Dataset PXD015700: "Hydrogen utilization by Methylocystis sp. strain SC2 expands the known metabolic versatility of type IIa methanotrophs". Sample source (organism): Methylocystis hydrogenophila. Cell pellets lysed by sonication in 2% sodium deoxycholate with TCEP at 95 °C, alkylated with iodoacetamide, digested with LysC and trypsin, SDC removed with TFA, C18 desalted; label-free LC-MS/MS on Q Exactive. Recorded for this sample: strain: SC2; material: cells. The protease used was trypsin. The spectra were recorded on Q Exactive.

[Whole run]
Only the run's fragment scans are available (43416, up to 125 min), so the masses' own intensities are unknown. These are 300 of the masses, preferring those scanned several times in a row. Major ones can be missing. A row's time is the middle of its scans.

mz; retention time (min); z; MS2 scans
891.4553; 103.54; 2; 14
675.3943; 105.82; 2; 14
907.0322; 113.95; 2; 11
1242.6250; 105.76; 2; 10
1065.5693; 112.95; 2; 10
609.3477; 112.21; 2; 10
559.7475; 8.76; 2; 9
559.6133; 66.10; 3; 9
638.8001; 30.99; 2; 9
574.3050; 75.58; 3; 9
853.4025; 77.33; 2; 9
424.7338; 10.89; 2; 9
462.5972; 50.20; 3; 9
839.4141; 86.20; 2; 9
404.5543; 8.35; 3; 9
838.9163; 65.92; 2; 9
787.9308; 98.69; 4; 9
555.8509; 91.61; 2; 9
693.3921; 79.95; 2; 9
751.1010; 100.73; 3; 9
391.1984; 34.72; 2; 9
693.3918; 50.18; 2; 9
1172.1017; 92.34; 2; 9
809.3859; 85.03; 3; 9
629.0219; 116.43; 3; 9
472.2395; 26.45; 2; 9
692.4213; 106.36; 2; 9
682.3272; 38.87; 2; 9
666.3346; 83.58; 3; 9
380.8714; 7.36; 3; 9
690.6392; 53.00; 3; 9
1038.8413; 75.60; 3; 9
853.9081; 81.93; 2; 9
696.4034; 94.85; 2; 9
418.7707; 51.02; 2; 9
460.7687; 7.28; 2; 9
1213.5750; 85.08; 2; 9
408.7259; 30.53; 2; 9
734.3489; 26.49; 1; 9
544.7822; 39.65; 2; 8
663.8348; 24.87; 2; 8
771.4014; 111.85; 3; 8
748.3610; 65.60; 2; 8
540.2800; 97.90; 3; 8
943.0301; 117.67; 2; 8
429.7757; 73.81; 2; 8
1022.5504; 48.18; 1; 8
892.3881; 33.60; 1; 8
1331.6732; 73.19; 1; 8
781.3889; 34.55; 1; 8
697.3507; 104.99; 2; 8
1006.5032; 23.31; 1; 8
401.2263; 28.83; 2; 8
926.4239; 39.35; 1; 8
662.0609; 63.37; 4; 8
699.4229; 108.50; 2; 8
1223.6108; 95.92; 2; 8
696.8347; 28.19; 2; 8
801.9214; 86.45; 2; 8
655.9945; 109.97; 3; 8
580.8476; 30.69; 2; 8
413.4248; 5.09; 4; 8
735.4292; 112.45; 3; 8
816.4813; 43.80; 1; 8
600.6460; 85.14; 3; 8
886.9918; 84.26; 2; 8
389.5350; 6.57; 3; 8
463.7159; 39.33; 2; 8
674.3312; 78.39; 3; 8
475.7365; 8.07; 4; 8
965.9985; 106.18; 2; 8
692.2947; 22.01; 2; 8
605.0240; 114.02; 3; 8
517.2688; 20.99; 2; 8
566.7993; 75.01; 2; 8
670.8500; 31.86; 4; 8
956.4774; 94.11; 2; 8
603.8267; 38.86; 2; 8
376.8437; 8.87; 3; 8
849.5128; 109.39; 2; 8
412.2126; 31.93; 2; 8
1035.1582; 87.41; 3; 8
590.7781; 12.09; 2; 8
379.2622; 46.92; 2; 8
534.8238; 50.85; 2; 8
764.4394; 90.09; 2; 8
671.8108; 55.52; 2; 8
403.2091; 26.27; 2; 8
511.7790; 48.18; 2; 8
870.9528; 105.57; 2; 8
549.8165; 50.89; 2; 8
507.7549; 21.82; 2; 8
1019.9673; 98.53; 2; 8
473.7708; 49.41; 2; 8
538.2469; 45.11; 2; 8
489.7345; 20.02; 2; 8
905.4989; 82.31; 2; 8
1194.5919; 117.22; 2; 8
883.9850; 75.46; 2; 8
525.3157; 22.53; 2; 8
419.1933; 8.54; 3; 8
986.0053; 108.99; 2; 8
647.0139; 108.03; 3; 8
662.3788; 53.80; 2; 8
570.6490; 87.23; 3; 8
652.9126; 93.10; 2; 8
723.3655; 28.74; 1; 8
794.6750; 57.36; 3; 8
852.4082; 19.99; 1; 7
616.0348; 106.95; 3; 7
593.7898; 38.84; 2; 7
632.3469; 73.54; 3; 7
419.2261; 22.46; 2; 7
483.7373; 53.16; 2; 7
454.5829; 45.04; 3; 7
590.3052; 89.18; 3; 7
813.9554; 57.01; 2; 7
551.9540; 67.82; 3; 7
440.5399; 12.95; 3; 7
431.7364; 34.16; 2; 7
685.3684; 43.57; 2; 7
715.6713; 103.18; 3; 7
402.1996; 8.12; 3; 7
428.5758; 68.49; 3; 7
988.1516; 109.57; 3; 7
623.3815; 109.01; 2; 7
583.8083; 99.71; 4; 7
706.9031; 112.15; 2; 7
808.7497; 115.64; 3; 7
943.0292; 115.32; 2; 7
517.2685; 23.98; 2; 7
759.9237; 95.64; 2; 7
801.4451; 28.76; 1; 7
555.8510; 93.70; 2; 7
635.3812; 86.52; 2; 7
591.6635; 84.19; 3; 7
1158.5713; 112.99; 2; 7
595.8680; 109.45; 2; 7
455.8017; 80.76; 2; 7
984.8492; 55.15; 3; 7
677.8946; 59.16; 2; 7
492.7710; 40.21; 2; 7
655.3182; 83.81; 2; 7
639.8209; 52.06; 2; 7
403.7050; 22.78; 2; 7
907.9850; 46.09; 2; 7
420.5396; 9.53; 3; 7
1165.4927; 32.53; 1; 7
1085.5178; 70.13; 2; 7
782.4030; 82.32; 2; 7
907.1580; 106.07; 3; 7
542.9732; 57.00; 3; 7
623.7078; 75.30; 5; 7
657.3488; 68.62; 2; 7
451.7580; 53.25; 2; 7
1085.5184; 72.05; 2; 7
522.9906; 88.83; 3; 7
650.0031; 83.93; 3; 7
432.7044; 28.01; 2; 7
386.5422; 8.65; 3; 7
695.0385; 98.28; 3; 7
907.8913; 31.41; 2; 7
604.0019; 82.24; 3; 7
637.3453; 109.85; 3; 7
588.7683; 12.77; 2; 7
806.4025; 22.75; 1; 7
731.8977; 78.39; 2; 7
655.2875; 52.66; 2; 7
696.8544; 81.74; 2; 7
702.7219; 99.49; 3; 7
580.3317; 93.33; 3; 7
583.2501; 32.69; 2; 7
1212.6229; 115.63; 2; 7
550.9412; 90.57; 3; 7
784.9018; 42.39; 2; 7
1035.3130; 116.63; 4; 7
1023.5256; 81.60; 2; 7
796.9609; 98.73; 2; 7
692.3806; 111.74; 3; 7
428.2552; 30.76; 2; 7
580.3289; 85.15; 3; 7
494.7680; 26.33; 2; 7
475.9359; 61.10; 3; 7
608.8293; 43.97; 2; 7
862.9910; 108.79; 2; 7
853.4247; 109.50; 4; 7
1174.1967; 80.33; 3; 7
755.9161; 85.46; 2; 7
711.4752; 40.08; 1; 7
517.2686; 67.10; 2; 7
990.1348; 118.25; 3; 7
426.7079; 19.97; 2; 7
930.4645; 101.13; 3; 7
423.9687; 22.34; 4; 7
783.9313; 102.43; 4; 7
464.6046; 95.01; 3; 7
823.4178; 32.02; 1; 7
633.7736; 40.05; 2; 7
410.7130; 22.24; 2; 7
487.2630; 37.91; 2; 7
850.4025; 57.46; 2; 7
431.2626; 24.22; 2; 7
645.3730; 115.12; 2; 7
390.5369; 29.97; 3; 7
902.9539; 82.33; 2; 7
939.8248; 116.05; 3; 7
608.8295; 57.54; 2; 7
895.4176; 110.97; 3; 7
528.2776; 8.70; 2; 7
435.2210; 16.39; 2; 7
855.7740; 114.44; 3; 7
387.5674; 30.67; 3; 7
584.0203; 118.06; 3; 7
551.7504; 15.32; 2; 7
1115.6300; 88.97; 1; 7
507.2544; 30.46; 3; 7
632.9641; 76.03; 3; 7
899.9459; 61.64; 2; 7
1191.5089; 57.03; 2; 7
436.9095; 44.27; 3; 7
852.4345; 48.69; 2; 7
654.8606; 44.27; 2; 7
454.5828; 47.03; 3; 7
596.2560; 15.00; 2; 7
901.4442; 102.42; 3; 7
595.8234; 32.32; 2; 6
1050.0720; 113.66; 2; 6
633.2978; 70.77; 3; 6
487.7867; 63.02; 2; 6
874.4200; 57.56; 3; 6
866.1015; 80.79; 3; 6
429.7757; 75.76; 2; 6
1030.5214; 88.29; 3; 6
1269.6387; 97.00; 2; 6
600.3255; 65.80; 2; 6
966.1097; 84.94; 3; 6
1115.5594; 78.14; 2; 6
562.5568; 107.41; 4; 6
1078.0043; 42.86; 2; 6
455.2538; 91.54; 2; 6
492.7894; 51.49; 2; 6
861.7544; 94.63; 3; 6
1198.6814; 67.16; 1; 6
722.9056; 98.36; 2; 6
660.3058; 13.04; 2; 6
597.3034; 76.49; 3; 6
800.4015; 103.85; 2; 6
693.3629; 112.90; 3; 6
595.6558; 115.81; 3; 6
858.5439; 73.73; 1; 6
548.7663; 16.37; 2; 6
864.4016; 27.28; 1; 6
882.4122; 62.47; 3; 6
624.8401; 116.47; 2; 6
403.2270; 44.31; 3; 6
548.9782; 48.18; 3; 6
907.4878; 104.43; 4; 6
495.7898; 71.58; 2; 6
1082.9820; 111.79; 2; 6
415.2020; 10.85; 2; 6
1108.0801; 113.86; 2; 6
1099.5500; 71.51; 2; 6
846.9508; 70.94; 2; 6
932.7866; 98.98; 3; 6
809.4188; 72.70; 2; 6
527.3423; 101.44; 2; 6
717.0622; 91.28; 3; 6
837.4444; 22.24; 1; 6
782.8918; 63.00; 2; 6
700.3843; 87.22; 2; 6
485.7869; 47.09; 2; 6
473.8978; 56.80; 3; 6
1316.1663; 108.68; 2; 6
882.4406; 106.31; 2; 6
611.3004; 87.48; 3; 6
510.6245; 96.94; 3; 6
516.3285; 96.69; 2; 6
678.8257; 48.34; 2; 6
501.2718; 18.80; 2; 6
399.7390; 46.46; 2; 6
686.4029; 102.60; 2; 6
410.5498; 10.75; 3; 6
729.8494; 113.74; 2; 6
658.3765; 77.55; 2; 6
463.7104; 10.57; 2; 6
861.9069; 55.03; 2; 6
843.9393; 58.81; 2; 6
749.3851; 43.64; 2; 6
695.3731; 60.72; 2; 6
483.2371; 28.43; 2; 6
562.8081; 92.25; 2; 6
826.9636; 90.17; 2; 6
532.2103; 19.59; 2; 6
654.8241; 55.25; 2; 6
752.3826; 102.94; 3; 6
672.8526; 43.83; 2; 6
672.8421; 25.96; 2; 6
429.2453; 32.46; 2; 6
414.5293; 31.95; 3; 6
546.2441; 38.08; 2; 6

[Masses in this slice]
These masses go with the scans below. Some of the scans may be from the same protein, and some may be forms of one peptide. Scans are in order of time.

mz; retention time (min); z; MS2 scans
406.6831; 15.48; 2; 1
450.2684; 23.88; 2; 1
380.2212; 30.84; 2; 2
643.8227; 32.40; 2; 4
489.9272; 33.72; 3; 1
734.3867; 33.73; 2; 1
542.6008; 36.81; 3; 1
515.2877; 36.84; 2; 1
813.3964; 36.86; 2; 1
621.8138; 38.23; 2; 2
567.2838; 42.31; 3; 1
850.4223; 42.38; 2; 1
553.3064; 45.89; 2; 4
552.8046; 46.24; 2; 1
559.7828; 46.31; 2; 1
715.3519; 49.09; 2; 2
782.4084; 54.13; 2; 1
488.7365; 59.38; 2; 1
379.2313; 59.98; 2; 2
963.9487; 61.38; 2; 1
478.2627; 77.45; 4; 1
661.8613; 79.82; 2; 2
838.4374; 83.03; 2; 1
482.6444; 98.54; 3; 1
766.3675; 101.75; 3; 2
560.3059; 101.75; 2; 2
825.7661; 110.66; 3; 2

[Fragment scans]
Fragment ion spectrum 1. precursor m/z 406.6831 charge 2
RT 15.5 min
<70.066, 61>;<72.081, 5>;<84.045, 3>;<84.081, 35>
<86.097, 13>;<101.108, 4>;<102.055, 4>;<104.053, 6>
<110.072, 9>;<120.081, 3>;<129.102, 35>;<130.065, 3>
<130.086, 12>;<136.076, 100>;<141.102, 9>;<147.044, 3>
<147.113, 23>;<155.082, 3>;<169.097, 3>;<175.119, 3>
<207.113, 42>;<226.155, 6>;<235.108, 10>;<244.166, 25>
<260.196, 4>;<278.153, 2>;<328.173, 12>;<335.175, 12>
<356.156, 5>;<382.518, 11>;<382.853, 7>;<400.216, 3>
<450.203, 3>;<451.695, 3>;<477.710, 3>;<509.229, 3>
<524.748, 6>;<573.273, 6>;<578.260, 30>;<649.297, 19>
Potential peptides: {"YAGADGMK": "firm"}
From: D-alanyl-D-alanine carboxypeptidase (EHO51_01420, A0A3G8M1F2, Methylocystis rosea)
Explained peaks:
immonium K-17 84.08
immonium K 101.11
immonium M 104.05
y1-18 129.10
y1-17 130.09
immonium Y 136.08
y1 147.11
a2 207.11
b2 235.11
y2 278.15
y3 335.18
y4 450.20
y6 578.26
y7 649.30

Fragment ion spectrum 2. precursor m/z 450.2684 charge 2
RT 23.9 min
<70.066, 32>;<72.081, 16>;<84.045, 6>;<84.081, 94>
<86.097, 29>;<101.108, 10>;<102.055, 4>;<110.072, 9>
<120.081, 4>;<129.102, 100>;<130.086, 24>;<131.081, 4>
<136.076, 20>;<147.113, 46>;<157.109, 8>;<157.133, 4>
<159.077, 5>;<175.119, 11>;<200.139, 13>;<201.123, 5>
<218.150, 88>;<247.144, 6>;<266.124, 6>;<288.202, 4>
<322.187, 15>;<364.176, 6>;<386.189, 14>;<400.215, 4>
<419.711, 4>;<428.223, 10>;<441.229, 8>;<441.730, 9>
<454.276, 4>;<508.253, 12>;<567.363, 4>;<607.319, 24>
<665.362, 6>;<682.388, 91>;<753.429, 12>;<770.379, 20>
Potential peptides: {"RPLSLDAK": "firm"}
From: Glutamate--tRNA ligase (gltX, A0A3G8MBL0, Methylocystis rosea)
Explained peaks:
immonium P 70.07
immonium K-17 84.08
immonium L/I 86.10
immonium K 101.11
y1-18 129.10
y1-17 130.09
y1 147.11
y2-18 200.14
y2-17 201.12
y2 218.15
b4 454.28
b5 567.36
b6-17 665.36
b6 682.39
b7 753.43

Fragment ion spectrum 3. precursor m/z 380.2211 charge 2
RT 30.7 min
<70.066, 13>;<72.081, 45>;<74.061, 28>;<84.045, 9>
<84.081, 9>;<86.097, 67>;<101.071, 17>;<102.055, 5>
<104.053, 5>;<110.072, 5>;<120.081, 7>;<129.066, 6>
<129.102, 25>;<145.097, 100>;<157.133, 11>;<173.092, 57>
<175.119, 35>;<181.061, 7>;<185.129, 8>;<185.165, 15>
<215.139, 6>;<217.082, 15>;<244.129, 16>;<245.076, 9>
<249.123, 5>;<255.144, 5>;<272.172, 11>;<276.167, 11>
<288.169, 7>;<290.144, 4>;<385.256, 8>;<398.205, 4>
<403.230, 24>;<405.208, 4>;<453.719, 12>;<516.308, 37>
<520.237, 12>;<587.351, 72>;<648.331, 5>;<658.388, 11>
Potential peptides: {"TAALLDR": "firm"}
From: D-alanyl-D-alanine carboxypeptidase (EHO51_01420, A0A3G8M1F2, Methylocystis rosea)
Explained peaks:
a1 74.06
immonium L/I 86.10
a2 145.10
int AL-28 157.13
b2 173.09
y1 175.12
int AL 185.13
b3 244.13
y2 290.14
y3 403.23
y4 516.31
y5 587.35
y6 658.39

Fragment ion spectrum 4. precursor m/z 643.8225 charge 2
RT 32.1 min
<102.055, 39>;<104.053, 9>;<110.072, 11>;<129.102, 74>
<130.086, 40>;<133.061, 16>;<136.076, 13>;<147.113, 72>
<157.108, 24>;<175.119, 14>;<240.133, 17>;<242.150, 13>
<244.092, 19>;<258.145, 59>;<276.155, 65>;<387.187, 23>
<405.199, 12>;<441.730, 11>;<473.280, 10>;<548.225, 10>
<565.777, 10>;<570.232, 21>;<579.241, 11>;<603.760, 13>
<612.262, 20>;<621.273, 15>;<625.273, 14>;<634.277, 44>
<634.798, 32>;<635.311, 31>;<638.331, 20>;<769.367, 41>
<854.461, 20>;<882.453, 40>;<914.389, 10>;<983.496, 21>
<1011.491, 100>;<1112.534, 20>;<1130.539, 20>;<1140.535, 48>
Potential peptides: {"RPPSAEMLEEK": "firm"}
From: Beta-ketoacyl-[acyl-carrier-protein] synthase III (fabH, A0ABX6EJK7, Methylocystis rosea)
Explained peaks:
immonium E 102.06
immonium M 104.05
y1-18 129.10
y1-17 130.09
y1 147.11
y2-18 258.15
y2 276.16
y3-18 387.19
y3 405.20
b8(2+) 441.73
y10(2+) 565.78
parent-17(2+) 635.31
b6 638.33
b7 769.37
a8 854.46
b8 882.45
a9 983.50
b9 1011.49
y10-18 1112.53
y10 1130.54
b10 1140.54

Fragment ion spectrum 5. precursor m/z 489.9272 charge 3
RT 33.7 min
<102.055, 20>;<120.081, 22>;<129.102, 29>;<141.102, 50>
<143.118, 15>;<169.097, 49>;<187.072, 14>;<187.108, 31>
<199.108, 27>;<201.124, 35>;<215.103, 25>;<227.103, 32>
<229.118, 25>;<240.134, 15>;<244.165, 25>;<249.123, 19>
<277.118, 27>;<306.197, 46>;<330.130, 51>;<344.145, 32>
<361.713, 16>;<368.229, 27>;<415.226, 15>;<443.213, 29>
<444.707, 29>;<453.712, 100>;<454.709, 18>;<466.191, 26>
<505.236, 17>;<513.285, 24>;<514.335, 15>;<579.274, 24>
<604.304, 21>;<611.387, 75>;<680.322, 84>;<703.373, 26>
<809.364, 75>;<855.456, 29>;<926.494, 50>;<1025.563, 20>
Potential peptides: {"VDDIVADEPAAKPK": "firm"}
From: D-alanyl-D-alanine carboxypeptidase (EHO51_01420, A0A3G8M1F2, Methylocystis rosea)
Explained peaks:
immonium E 102.06
y1-18 129.10
a2 187.11
b2 215.10
int PAA 240.13
y2 244.17
y6(2+) 306.20
b3 330.13
int DDI 344.15
y7-18(2+) 361.71
int PAAK 368.23
b4 443.21
y10(2+) 513.29
y5 514.34
y6 611.39
y8 855.46
y9 926.49
y10 1025.56

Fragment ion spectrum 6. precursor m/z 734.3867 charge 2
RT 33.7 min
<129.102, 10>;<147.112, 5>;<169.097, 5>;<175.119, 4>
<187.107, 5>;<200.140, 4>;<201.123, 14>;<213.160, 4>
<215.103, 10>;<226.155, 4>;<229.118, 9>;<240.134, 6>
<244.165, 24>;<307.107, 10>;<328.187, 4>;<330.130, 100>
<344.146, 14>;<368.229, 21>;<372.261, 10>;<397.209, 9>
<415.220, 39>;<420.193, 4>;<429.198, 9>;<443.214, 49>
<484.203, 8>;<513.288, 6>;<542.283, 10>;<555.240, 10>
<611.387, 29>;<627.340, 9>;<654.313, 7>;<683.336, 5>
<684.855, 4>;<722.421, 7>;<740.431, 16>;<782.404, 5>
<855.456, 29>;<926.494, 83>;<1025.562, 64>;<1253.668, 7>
Same neutral mass as scan 5, at another charge and at about the same time. Shared peaks include that scan's b3, b4, y2, y6, y8, y9, y10 and y10(2+).
Potential peptides: {"VDDIVADEPAAKPK": "firm"}
From: D-alanyl-D-alanine carboxypeptidase (EHO51_01420, A0A3G8M1F2, Methylocystis rosea)
Explained peaks:
y1-18 129.10
y1 147.11
int PA 169.10
a2 187.11
int AK 200.14
int DI-28 201.12
int IV 213.16
b2 215.10
y2-18 226.16
int DI 229.12
int PAA 240.13
y2 244.17
int DIV 328.19
b3 330.13
int DDI 344.15
int PAAK 368.23
y3 372.26
a4 415.22
b4 443.21
y10(2+) 513.29
b5 542.28
y6 611.39
y12(2+) 627.34
y13(2+) 684.86
y7-18 722.42
y7 740.43
y8 855.46
y9 926.49
y10 1025.56
y12 1253.67

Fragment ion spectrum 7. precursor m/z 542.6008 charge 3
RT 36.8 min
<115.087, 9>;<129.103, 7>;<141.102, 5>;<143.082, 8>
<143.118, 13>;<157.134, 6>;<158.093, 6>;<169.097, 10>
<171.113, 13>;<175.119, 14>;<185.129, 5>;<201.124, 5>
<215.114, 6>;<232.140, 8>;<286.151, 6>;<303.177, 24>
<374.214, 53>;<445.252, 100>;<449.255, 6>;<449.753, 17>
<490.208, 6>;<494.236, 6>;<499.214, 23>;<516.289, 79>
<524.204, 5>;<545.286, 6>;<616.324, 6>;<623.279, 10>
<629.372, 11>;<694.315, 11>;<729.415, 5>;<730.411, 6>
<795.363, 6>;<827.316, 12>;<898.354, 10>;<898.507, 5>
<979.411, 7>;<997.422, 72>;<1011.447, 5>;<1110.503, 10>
Potential peptides: {"VAADHEATSDLAAAAGR": "firm"}
From: Beta-ketoacyl-[acyl-carrier-protein] synthase III (fabH, A0ABX6EJK7, Methylocystis rosea)
Explained peaks:
int AA-28 115.09
int AA 143.08
a2 143.12
int LA-28 157.13
y1-17 158.09
b2 171.11
y1 175.12
int LA 185.13
y2-17 215.11
y2 232.14
y3-17 286.15
y3 303.18
y4 374.21
y5 445.25
b10-18(2+) 490.21
b5 494.24
b10(2+) 499.21
y6 516.29
b6 623.28
y7 629.37
b7 694.32
b8 795.36
b10-18 979.41
b10 997.42
b11 1110.50

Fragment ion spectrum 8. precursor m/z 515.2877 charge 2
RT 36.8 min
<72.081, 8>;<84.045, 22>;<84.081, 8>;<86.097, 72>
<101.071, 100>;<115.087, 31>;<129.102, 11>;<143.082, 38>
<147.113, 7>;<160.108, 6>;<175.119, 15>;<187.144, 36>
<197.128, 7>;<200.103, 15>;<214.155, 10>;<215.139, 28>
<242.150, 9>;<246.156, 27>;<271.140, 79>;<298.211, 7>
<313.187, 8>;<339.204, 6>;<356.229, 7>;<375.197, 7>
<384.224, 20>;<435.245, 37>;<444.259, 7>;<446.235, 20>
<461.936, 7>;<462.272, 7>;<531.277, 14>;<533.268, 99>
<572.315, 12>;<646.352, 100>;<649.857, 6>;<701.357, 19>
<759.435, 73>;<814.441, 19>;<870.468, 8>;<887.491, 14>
Potential peptides: {"AAQLLSAEAR": "firm"}
From: Glutamate--tRNA ligase (gltX, A0A3G8MBL0, Methylocystis rosea)
Explained peaks:
immonium E-18 84.05
immonium L/I 86.10
immonium Q 101.07
a2 115.09
b2 143.08
y1 175.12
int AQ 200.10
int QL-28 214.16
int QL 242.15
y2 246.16
b3 271.14
int AQL 313.19
a4 356.23
y3 375.20
b4 384.22
y8-18(2+) 435.25
y4 446.24
y5 533.27
y6 646.35
y7 759.44
y8-17 870.47
y8 887.49

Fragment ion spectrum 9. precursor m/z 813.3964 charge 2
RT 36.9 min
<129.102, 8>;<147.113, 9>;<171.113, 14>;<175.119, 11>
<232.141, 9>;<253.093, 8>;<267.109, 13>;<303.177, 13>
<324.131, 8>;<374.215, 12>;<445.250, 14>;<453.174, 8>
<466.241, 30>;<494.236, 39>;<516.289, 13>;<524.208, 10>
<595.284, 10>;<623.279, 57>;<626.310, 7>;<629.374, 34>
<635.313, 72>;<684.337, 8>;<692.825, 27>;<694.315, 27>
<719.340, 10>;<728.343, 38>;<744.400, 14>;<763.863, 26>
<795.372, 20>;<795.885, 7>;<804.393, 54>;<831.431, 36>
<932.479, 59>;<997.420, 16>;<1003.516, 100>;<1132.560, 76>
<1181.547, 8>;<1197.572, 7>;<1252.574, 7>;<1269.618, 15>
The same neutral mass as scan 7, in a different charge state and at about the same time. Shared peaks include that scan's b10, y1, y2, y3, y4, y5, y6 and y7.
Potential peptides: {"VAADHEATSDLAAAAGR": "firm"}
From: Beta-ketoacyl-[acyl-carrier-protein] synthase III (fabH, A0ABX6EJK7, Methylocystis rosea)
Explained peaks:
b2 171.11
y1 175.12
y2 232.14
int DH 253.09
int HE 267.11
y3 303.18
int ADH 324.13
y4 374.22
y5 445.25
int ADHE 453.17
a5 466.24
b5 494.24
y6 516.29
a6 595.28
b6 623.28
y13-18(2+) 626.31
y7 629.37
y13(2+) 635.31
y14(2+) 692.83
b7 694.32
y15-18(2+) 719.34
y15(2+) 728.34
y8 744.40
y16(2+) 763.86
parent-18(2+) 804.39
y9 831.43
y10 932.48
b10 997.42
y11 1003.52
y12 1132.56
b12 1181.55
b13 1252.57
y13 1269.62

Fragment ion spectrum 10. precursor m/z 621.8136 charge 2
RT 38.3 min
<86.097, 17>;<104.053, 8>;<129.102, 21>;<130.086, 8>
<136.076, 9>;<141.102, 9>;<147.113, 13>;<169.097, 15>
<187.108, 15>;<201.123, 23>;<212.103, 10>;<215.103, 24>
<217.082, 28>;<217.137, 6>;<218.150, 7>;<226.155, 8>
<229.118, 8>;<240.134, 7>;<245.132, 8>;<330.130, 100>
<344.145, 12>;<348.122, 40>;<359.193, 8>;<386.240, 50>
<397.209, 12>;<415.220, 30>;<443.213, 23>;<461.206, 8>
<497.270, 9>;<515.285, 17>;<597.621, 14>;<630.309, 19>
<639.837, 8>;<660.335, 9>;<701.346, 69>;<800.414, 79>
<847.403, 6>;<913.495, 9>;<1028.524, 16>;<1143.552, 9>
Relative to scan 6, this peptide measures about 225.15 Da lighter. Recurring here: scan 6's b2, b3, b4 and y1. Moved by the same mass: scan 6's y6 to 386.24 (y4 here), y7 to 515.29 (y5 here), y8 to 630.31 (y6 here), y9 to 701.35 (y7 here), y10 to 800.41 (y8 here).
Potential peptides: {"VDDIVADEPAAK": "firm"}
From: D-alanyl-D-alanine carboxypeptidase (EHO51_01420, A0A3G8M1F2, Methylocystis rosea)
Explained peaks:
immonium L/I 86.10
y1-18 129.10
y1-17 130.09
int PA-28 141.10
y1 147.11
int PA 169.10
a2 187.11
y2-17 201.12
b2 215.10
y2 218.15
int DI 229.12
int PAA 240.13
b3 330.13
int DDI 344.15
y4 386.24
a4 415.22
b4 443.21
y5-18 497.27
y5 515.29
y6 630.31
y7 701.35
y8 800.41
y9 913.50
y10 1028.52
y11 1143.55

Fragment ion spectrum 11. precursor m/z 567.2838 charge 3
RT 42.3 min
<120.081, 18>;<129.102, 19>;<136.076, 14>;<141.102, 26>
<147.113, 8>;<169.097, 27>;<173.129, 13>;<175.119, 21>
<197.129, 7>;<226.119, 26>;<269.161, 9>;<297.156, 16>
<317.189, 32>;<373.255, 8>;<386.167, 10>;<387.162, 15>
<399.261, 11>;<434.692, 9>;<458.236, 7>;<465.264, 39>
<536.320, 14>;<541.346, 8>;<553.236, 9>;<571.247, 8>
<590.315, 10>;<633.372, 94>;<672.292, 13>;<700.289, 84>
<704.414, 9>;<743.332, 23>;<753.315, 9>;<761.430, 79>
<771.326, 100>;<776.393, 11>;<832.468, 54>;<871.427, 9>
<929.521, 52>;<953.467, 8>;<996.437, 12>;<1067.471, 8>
Potential peptides: {"DRDPSEAPAGAPYVVR": "firm"}
From: Glutamate--tRNA ligase (gltX, A0A3G8MBL0, Methylocystis rosea)
Explained peaks:
immonium Y 136.08
int AP-28 141.10
int AP 169.10
y1 175.12
int PAG 226.12
int APAG 297.16
y5(2+) 317.19
y3 373.26
b7(2+) 386.17
b3 387.16
b8(2+) 434.69
y9(2+) 465.26
y4 536.32
b5-18 553.24
b5 571.25
y5 633.37
a6 672.29
b6 700.29
y6 704.41
a7 743.33
b7-18 753.32
y7 761.43
b7 771.33
y8 832.47
y9 929.52
b10 996.44
b11 1067.47

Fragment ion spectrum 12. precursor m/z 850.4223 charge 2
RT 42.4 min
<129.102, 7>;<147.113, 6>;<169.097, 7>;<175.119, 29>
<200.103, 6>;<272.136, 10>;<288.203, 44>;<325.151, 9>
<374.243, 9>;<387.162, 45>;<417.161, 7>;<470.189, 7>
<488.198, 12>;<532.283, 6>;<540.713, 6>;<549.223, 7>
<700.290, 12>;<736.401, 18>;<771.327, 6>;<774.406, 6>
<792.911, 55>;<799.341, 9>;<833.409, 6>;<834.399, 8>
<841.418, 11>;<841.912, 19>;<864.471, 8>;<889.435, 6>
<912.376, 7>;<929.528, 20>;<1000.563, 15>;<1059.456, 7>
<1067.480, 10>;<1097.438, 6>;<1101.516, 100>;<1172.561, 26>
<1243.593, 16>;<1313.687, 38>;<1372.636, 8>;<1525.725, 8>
Same neutral mass as scan 11, at another charge and at about the same time. The peaks in common include scan 11's b3, b6, b7, b11, y1 and y9.
Potential peptides: {"DRDPSEAPAGAPYVVR": "good"}
From: Glutamate--tRNA ligase (gltX, A0A3G8MBL0, Methylocystis rosea)
Explained peaks:
int AP 169.10
y1 175.12
int AGA 200.10
b2 272.14
b3 387.16
b6 700.29
b7 771.33
y15(2+) 792.91
parent-18(2+) 841.42
parent-17(2+) 841.91
y9 929.53
y10 1000.56
b11 1067.48
y13 1313.69
b15 1525.73

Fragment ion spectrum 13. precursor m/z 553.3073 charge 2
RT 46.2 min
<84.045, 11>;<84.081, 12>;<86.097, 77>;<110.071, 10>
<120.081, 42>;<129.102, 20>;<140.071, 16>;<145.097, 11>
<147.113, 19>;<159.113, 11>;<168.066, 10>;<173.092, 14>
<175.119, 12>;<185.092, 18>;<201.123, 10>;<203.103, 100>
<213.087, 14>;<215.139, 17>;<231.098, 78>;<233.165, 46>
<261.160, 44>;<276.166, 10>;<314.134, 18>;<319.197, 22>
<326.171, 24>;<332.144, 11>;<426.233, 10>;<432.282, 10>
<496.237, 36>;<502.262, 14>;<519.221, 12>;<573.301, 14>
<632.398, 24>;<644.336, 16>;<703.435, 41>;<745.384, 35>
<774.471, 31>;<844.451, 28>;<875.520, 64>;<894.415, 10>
Potential peptides: {"IFVTAAPETR selected as M+1": "firm"}
From: Cytidylate kinase (cmk, A0A3G8M685, Methylocystis rosea)
Explained peaks:
immonium E-18 84.05
immonium L/I 86.10
immonium F 120.08
y1 175.12
a2 233.17
b2 261.16
y2 276.17
y4 502.26
y5 573.30
y6 644.34
y7 745.38
y8 844.45

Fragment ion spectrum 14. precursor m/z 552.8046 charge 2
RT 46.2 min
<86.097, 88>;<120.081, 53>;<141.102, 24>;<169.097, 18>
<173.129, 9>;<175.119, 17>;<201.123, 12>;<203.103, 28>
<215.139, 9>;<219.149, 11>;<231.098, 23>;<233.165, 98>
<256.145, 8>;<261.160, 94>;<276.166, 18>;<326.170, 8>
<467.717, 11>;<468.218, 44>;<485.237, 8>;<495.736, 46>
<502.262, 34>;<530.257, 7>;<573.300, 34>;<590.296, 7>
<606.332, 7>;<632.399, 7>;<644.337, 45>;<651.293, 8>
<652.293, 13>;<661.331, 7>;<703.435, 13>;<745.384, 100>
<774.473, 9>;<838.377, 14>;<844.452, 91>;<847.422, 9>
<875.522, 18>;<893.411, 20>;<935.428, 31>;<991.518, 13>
Potential peptides: {"IFVTAAPETR": "firm"}
From: Cytidylate kinase (cmk, A0A3G8M685, Methylocystis rosea)
Explained peaks:
immonium L/I 86.10
immonium F 120.08
int AP-28 141.10
int AP 169.10
int VT-28 173.13
y1 175.12
int VT 201.12
int ET-28 203.10
int ET 231.10
a2 233.17
b2 261.16
y2 276.17
y4-17 485.24
y4 502.26
y5 573.30
y6 644.34
y7 745.38
y8 844.45
y9 991.52

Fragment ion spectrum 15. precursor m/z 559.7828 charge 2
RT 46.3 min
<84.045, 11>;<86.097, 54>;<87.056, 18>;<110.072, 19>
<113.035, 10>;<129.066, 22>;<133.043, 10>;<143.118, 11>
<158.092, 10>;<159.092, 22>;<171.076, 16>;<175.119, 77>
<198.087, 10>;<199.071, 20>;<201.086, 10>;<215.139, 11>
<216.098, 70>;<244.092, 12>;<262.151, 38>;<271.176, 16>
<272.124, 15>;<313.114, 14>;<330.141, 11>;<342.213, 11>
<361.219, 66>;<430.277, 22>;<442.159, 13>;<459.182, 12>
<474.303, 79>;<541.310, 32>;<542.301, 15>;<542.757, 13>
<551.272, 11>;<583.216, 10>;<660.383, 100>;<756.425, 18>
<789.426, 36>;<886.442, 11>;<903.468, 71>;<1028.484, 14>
Potential peptides: {"TNNEWIVSR": "firm"}
From: Beta-ketoacyl-[acyl-carrier-protein] synthase III (fabH, A0ABX6EJK7, Methylocystis rosea)
Explained peaks:
immonium E-18 84.05
immonium L/I 86.10
immonium N 87.06
y1-17 158.09
immonium W 159.09
y1 175.12
b2-18 198.09
b2-17 199.07
b2 216.10
int NE 244.09
y2 262.15
b3-17 313.11
b3 330.14
y3 361.22
b4-17 442.16
b4 459.18
y4 474.30
parent-17(2+) 551.27
y5 660.38
y6 789.43
y7-17 886.44
y7 903.47

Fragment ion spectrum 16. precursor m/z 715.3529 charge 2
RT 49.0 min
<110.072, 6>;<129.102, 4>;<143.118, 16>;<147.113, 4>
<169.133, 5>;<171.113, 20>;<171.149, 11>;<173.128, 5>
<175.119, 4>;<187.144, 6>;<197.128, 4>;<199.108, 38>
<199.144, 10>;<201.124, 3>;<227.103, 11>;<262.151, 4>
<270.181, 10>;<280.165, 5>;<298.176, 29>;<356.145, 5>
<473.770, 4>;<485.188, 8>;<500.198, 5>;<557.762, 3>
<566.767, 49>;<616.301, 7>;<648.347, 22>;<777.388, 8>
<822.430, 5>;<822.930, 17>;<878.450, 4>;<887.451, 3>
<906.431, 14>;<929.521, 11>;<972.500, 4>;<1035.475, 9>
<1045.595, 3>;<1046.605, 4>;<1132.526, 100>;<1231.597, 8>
Potential peptides: unassigned

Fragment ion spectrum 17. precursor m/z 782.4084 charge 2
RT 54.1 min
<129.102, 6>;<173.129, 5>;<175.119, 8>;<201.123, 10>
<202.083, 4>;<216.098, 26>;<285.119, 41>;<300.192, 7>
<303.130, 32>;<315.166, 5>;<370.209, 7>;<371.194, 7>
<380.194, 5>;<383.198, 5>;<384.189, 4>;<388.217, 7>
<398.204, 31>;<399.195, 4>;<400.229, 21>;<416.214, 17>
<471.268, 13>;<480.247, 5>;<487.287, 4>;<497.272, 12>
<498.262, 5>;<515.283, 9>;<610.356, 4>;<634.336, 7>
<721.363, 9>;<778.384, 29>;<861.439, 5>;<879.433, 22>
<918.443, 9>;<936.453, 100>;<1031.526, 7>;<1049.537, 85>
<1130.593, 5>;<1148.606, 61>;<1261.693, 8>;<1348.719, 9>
Potential peptides: {"TNSIVLGTGSYAPQR": "firm"}
From: Beta-ketoacyl-[acyl-carrier-protein] synthase III (fabH, A0ABX6EJK7, Methylocystis rosea)
Explained peaks:
int SI-28 173.13
y1 175.12
int SI 201.12
int NS 202.08
b2 216.10
b3-18 285.12
int SIV 300.19
b3 303.13
int NSI 315.17
a4 388.22
b4-18 398.20
y3 400.23
b4 416.21
y4 471.27
a5 487.29
b5-18 497.27
b5 515.28
b6-18 610.36
y5 634.34
y6 721.36
y7 778.38
y8 879.43
y9-18 918.44
y9 936.45
y10-18 1031.53
y10 1049.54
y11-18 1130.59
y11 1148.61
y12 1261.69
y13 1348.72

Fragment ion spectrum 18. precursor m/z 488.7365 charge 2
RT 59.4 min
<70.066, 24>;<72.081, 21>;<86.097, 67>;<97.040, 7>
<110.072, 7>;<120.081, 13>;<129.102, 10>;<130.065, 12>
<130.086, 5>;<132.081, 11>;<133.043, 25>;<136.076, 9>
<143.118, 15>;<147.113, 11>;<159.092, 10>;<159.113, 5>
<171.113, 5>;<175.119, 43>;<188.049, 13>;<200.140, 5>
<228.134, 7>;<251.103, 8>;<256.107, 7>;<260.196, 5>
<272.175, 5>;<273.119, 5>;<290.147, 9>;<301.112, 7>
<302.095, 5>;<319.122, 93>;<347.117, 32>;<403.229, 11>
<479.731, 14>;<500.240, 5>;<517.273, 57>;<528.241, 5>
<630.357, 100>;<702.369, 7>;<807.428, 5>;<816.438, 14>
Potential peptides: {"C[Carbamidomethyl]WINIDR": "firm"}
From: Beta-ketoacyl-[acyl-carrier-protein] synthase III (fabH, A0ABX6EJK7, Methylocystis rosea)
Explained peaks:
immonium L/I 86.10
a1 133.04
immonium W 159.09
y1 175.12
int IN-28 200.14
int IN 228.13
y2-17 273.12
y2 290.15
a2 319.12
b2 347.12
y3 403.23
parent-18(2+) 479.73
y4 517.27
y5 630.36
y6 816.44

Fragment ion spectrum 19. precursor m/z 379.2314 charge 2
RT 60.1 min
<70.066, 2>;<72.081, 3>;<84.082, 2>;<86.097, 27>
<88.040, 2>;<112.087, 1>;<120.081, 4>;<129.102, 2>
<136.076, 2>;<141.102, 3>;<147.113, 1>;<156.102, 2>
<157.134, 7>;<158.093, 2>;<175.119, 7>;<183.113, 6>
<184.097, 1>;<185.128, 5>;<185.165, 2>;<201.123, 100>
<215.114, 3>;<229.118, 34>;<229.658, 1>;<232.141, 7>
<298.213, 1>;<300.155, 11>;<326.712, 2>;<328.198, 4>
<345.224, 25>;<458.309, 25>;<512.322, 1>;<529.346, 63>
Potential peptides: {"DLAILGR": "fair", "DLALLGR": "speculative"}
From: D-alanyl-D-alanine carboxypeptidase (EHO51_01420, A0A3G8M1F2, Methylocystis rosea)
Explained peaks for the leading candidate:
immonium L/I 86.10
a1 88.04
immonium R-17 112.09
int LA-28 157.13
y1-17 158.09
y1 175.12
int LA 185.13
a2 201.12
y2-17 215.11
b2 229.12
y4(2+) 229.66
y2 232.14
int LAI 298.21
b3 300.16
y3-17 328.20
y3 345.22
y4 458.31
y5-17 512.32
y5 529.35

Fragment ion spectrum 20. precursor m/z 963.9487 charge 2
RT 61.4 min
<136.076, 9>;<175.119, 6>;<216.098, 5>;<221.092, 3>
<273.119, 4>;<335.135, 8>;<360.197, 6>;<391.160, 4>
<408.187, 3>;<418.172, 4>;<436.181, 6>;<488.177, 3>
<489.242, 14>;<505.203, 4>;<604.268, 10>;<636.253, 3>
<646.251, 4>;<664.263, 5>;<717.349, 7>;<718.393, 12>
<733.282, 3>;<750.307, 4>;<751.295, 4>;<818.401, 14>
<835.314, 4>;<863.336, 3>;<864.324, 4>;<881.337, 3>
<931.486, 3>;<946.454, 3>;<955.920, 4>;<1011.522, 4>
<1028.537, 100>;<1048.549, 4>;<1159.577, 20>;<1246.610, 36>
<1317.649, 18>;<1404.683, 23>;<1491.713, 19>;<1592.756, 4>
Potential peptides: {"YGNTSSASMPITLDEANR": "firm"}
From: Beta-ketoacyl-[acyl-carrier-protein] synthase III (fabH, A0ABX6EJK7, Methylocystis rosea)
Explained peaks:
immonium Y 136.08
y1 175.12
int NT 216.10
b2 221.09
int GNT 273.12
b3 335.14
y3 360.20
a4 408.19
b4-18 418.17
b4 436.18
y4 489.24
b5-18 505.20
y5 604.27
b7-17 664.26
y6 717.35
b8-18 750.31
b8-17 751.30
y7 818.40
y8 931.49
y9 1028.54
y10 1159.58
y11 1246.61
y12 1317.65
y13 1404.68
y14 1491.71
y15 1592.76

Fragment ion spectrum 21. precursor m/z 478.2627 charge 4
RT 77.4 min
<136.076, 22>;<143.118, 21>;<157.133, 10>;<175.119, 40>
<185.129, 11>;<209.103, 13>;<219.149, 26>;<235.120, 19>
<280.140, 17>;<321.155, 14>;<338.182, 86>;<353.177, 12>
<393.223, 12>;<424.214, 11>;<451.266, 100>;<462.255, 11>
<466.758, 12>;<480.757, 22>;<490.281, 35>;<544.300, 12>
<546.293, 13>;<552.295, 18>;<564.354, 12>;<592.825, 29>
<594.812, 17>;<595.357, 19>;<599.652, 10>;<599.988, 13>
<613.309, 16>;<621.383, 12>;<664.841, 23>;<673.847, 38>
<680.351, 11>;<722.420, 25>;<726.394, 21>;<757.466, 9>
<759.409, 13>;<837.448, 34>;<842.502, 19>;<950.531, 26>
Potential peptides: {"LAAHYGLPHLDTGLLYR": "firm"}
From: Cytidylate kinase (cmk, A0A3G8M685, Methylocystis rosea)
Explained peaks:
immonium Y 136.08
a2 157.13
y1 175.12
b2 185.13
int AH 209.10
int PH 235.12
int AAH 280.14
y2-17 321.16
y2 338.18
b4 393.22
y3 451.27
b9(2+) 480.76
y9(2+) 544.30
y14(3+) 552.30
y4 564.35
y10(2+) 592.83
b11(2+) 594.81
y16(3+) 599.65
y16(3+) 13C 599.99
b6 613.31
b13-18(2+) 664.84
b13(2+) 673.85
y6 722.42
b7 726.39
y13(2+) 759.41
y7 837.45
y8 950.53

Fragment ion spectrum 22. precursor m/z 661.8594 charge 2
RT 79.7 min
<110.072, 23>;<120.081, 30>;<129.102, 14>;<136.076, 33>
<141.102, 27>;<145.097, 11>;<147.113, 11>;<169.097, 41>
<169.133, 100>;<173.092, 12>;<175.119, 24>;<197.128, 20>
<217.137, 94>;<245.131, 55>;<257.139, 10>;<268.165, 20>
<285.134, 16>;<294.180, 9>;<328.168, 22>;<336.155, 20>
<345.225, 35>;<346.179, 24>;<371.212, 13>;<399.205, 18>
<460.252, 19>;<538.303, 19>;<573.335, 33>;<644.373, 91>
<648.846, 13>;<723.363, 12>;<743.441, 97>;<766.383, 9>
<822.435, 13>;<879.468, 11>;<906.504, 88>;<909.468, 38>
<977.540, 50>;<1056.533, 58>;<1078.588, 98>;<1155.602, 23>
Potential peptides: {"LMTAYVALDAVR": "firm"}
From: a variant or close relative of D-alanyl-D-alanine carboxypeptidase (EHO51_01420, A0A3G8M1F2, Methylocystis rosea)
Explained peaks:
immonium Y 136.08
int TA-28 145.10
int TA 173.09
y1 175.12
a2 217.14
b2 245.13
b3-18 328.17
int TAY 336.16
y3 345.23
b3 346.18
b4-18 399.21
y4 460.25
y5 573.34
y6 644.37
y7 743.44
y8 906.50
y9 977.54
y10 1078.59
Likely interfering peptide: APVFSVDNFTVK (2+), giving y1 147.11, b2 169.10, b3 268.17, y6 723.36, y7 822.44, y8 909.47, y9 1056.53, y10 1155.60

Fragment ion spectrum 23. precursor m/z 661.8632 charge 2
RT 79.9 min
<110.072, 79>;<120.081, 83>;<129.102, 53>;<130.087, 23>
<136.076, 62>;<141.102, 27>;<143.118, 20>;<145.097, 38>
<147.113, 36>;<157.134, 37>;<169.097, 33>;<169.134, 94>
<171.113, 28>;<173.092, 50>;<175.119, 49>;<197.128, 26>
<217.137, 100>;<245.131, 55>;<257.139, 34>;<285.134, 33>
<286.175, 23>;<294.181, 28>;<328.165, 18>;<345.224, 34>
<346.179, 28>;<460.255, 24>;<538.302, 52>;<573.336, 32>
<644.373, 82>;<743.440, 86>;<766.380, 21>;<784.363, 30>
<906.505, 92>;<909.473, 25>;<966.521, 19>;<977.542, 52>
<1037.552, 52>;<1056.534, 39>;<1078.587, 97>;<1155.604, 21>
Same precursor as scan 22 and at about the same time. The peaks in common include that scan's y3, y4, y5, y6, y7, y8, y9 and y10.
Potential peptides: {"LMTAYVALDAVR": "good"}
From: a variant or close relative of D-alanyl-D-alanine carboxypeptidase (EHO51_01420, A0A3G8M1F2, Methylocystis rosea)
Explained peaks:
immonium Y 136.08
int VA-28 143.12
int TA-28 145.10
int VA 171.11
int TA 173.09
y1 175.12
a2 217.14
b2 245.13
b3-18 328.17
y3 345.22
b3 346.18
y4 460.26
y5 573.34
y6 644.37
y7 743.44
y8 906.51
y9 977.54
y10 1078.59

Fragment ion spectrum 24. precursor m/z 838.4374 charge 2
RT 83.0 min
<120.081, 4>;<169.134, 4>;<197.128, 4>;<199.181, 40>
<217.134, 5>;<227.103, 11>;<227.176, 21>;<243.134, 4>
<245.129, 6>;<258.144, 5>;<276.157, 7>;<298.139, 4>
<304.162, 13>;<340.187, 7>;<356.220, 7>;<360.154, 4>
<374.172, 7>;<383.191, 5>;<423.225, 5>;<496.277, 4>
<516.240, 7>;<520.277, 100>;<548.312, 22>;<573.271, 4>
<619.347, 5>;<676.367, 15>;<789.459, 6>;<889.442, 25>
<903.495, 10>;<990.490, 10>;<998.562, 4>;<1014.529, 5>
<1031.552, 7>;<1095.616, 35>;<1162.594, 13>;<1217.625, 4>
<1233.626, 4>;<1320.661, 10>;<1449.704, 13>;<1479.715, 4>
Potential peptides: {"IIESAMQNLGVPFEK": "firm"}
From: Beta-ketoacyl-[acyl-carrier-protein] synthase III (fabH, A0ABX6EJK7, Methylocystis rosea)
Explained peaks:
immonium F 120.08
a2 199.18
int PF-28 217.13
b2 227.18
int IE 243.13
int PF 245.13
y2-18 258.14
y2 276.16
b3 356.22
int PFE 374.17
y3 423.23
b5-18 496.28
y4 520.28
y5 619.35
y6 676.37
y7 789.46
y8 903.50
y9-17 1014.53
y9 1031.55
y10 1162.59
y11 1233.63
y12 1320.66
y13 1449.70
Likely interfering peptide: VPFDNLTPLYPDER (2+), giving b2 197.13, y2 304.16, y4 516.24, b5 573.27, y7 889.44, y8 990.49, y10 1217.63, y12 1479.72

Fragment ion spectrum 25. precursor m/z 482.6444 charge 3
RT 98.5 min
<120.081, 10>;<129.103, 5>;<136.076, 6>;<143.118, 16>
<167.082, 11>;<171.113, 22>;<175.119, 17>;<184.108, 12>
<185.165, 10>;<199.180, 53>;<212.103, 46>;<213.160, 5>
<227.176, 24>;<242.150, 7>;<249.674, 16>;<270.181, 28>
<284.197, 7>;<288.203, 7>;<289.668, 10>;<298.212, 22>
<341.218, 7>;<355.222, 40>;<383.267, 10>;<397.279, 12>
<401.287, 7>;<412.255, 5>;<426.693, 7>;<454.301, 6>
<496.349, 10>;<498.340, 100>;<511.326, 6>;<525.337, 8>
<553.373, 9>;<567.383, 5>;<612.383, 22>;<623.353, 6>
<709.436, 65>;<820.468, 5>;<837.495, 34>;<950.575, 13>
Potential peptides: {"LIAVVLGAPNPILR": "firm"}
From: D-alanyl-D-alanine carboxypeptidase (EHO51_01420, A0A3G8M1F2, Methylocystis rosea)
Explained peaks:
int AV-28 143.12
int AV 171.11
y1 175.12
int PN-28 184.11
int VL-28 185.17
a2 199.18
int PN 212.10
int VL 213.16
b2 227.18
int LGA 242.15
y4(2+) 249.67
int AVV 270.18
int IAV 284.20
y2 288.20
b3 298.21
int VLGA 341.22
y6(2+) 355.22
int IAVV 383.27
b4 397.28
y3 401.29
b5 496.35
y4 498.34
y5 612.38
y6 709.44
y8-17 820.47
y8 837.50
y9 950.58

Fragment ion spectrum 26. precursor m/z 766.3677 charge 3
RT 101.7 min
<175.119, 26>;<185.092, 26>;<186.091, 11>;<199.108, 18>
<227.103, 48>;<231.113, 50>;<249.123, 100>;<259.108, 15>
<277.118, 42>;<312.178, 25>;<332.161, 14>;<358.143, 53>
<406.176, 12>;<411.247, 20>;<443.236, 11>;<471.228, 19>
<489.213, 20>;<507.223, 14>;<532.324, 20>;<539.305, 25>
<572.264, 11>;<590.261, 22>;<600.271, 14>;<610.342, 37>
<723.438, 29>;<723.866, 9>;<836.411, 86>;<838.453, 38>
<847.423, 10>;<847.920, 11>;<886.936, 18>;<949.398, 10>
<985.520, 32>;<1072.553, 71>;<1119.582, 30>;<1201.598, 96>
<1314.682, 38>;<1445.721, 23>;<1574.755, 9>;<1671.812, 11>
Potential peptides: {"EFFSLPEM[Oxidation]IDSFDLAQVHR": "firm"}
From: a variant or close relative of Glutamate--tRNA ligase (gltX, A0A3G8MBL0, Methylocystis rosea)
Explained peaks:
y1 175.12
int PE-28 199.11
int PE 227.10
a2 249.12
b2-18 259.11
b2 277.12
y2 312.18
b3-18 406.18
y3 411.25
y4 539.31
y5 610.34
y7 838.45
y8 985.52
y9 1072.55

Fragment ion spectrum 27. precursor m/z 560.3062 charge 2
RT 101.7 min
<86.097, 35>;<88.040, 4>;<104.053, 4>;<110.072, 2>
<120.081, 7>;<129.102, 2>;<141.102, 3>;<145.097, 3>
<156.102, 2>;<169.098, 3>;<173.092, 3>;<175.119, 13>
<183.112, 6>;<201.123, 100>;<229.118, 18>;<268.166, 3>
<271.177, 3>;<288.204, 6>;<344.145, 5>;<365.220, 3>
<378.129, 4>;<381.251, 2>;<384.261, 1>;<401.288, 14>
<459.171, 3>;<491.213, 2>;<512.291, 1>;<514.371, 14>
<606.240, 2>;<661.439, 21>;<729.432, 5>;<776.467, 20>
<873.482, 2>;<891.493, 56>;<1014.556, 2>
Potential peptides: {"DLDDFILLR": "firm"}
From: Glutamate--tRNA ligase (gltX, A0A3G8MBL0, Methylocystis rosea)
Explained peaks:
immonium L/I 86.10
a1 88.04
immonium F 120.08
y1 175.12
a2 201.12
b2 229.12
y2-17 271.18
y2 288.20
b3 344.15
int DDF 378.13
y3-17 384.26
y3 401.29
b4 459.17
int LDDF 491.21
y4 514.37
b5 606.24
y5 661.44
y6 776.47
y7-18 873.48
y7 891.49

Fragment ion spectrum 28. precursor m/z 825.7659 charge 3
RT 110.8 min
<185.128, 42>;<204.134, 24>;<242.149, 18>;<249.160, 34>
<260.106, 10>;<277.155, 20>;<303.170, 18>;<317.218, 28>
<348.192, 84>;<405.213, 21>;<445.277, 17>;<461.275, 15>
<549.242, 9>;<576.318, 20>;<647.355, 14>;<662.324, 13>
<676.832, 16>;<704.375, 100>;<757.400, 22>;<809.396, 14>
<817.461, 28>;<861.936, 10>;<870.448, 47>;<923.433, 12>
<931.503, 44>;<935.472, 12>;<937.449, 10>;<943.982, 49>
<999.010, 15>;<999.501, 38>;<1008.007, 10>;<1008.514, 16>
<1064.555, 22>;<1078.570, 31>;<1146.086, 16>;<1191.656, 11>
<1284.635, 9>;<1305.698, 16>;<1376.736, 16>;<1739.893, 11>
Potential peptides: {"ALYLQFPEHANLFNIGAMQLGK": "firm"}
From: D-alanyl-D-alanine carboxypeptidase (EHO51_01420, A0A3G8M1F2, Methylocystis rosea)
Explained peaks:
b2 185.13
y2 204.13
int LQ 242.15
int LY-28 249.16
int MQ 260.11
int LY 277.16
y3 317.22
b3 348.19
int YLQ 405.21
y4 445.28
b4 461.28
int PEHAN 549.24
y5 576.32
y6 647.36
int PEHANL 662.32
y7 704.38
y14(2+) 757.40
y8 817.46
y16-17(2+) 861.94
y16(2+) 870.45
y9 931.50
y17-17(2+) 935.47
y17(2+) 943.98
y18-18(2+) 999.01
y18-17(2+) 999.50
y18(2+) 1008.01
y18(2+) 13C 1008.51
y19(2+) 1064.56
y10 1078.57
y20(2+) 1146.09
y11 1191.66
b11 1284.64
y12 1305.70
y13 1376.74
y16 1739.89

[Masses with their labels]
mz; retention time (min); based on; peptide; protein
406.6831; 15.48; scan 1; YAGADGMK; D-alanyl-D-alanine carboxypeptidase (A0A3G8M1F2)
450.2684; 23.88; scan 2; RPLSLDAK; gltX
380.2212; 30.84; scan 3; TAALLDR; D-alanyl-D-alanine carboxypeptidase (A0A3G8M1F2)
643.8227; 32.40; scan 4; RPPSAEMLEEK; fabH
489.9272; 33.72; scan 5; VDDIVADEPAAKPK; D-alanyl-D-alanine carboxypeptidase (A0A3G8M1F2)
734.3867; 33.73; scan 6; VDDIVADEPAAKPK; D-alanyl-D-alanine carboxypeptidase (A0A3G8M1F2)
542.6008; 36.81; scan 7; VAADHEATSDLAAAAGR; fabH
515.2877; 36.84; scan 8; AAQLLSAEAR; gltX
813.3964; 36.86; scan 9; VAADHEATSDLAAAAGR; fabH
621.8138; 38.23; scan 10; VDDIVADEPAAK; D-alanyl-D-alanine carboxypeptidase (A0A3G8M1F2)
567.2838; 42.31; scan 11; DRDPSEAPAGAPYVVR; gltX
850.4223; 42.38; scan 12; DRDPSEAPAGAPYVVR; gltX
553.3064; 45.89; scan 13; IFVTAAPETR selected as M+1; cmk
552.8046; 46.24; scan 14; IFVTAAPETR; cmk
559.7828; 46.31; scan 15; TNNEWIVSR; fabH
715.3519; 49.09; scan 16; no label; -
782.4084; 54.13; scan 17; TNSIVLGTGSYAPQR; fabH
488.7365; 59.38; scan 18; C[Carbamidomethyl]WINIDR; fabH
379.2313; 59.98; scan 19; DLAILGR (I or L uncertain); D-alanyl-D-alanine carboxypeptidase (A0A3G8M1F2)
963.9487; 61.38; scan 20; YGNTSSASMPITLDEANR; fabH
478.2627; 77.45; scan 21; LAAHYGLPHLDTGLLYR; cmk
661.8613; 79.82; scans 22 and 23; LMTAYVALDAVR; a variant or close relative of D-alanyl-D-alanine carboxypeptidase (A0A3G8M1F2)
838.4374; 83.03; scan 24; IIESAMQNLGVPFEK; fabH
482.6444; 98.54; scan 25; LIAVVLGAPNPILR; D-alanyl-D-alanine carboxypeptidase (A0A3G8M1F2)
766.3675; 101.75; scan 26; EFFSLPEM[Oxidation]IDSFDLAQVHR; a variant or close relative of gltX
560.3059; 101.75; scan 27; DLDDFILLR; gltX
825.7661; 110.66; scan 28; ALYLQFPEHANLFNIGAMQLGK; D-alanyl-D-alanine carboxypeptidase (A0A3G8M1F2)

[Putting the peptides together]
- Scans 1, 3, 5, 6, 10, 19, 22, 23, 25 and 28: 8 peptides of D-alanyl-D-alanine carboxypeptidase (EHO51_01420, A0A3G8M1F2, Methylocystis rosea) or of its close relatives.
- Scans 2, 8, 11, 12, 26 and 27: 5 peptides of Glutamate--tRNA ligase (gltX, A0A3G8MBL0, Methylocystis rosea) or of its close relatives.
- Scans 4, 7, 9, 15, 17, 18, 20 and 24: 7 peptides of Beta-ketoacyl-[acyl-carrier-protein] synthase III (fabH, A0ABX6EJK7, Methylocystis rosea). These scans cover residues 2-16, 29-37, 45-61, 201-211 and 260-299 of its 327 residues.
- Scans 13, 14 and 21: 2 peptides of Cytidylate kinase (cmk, A0A3G8M685, Methylocystis rosea). These scans cover residues 22-38 and 129-138 of its 208 residues.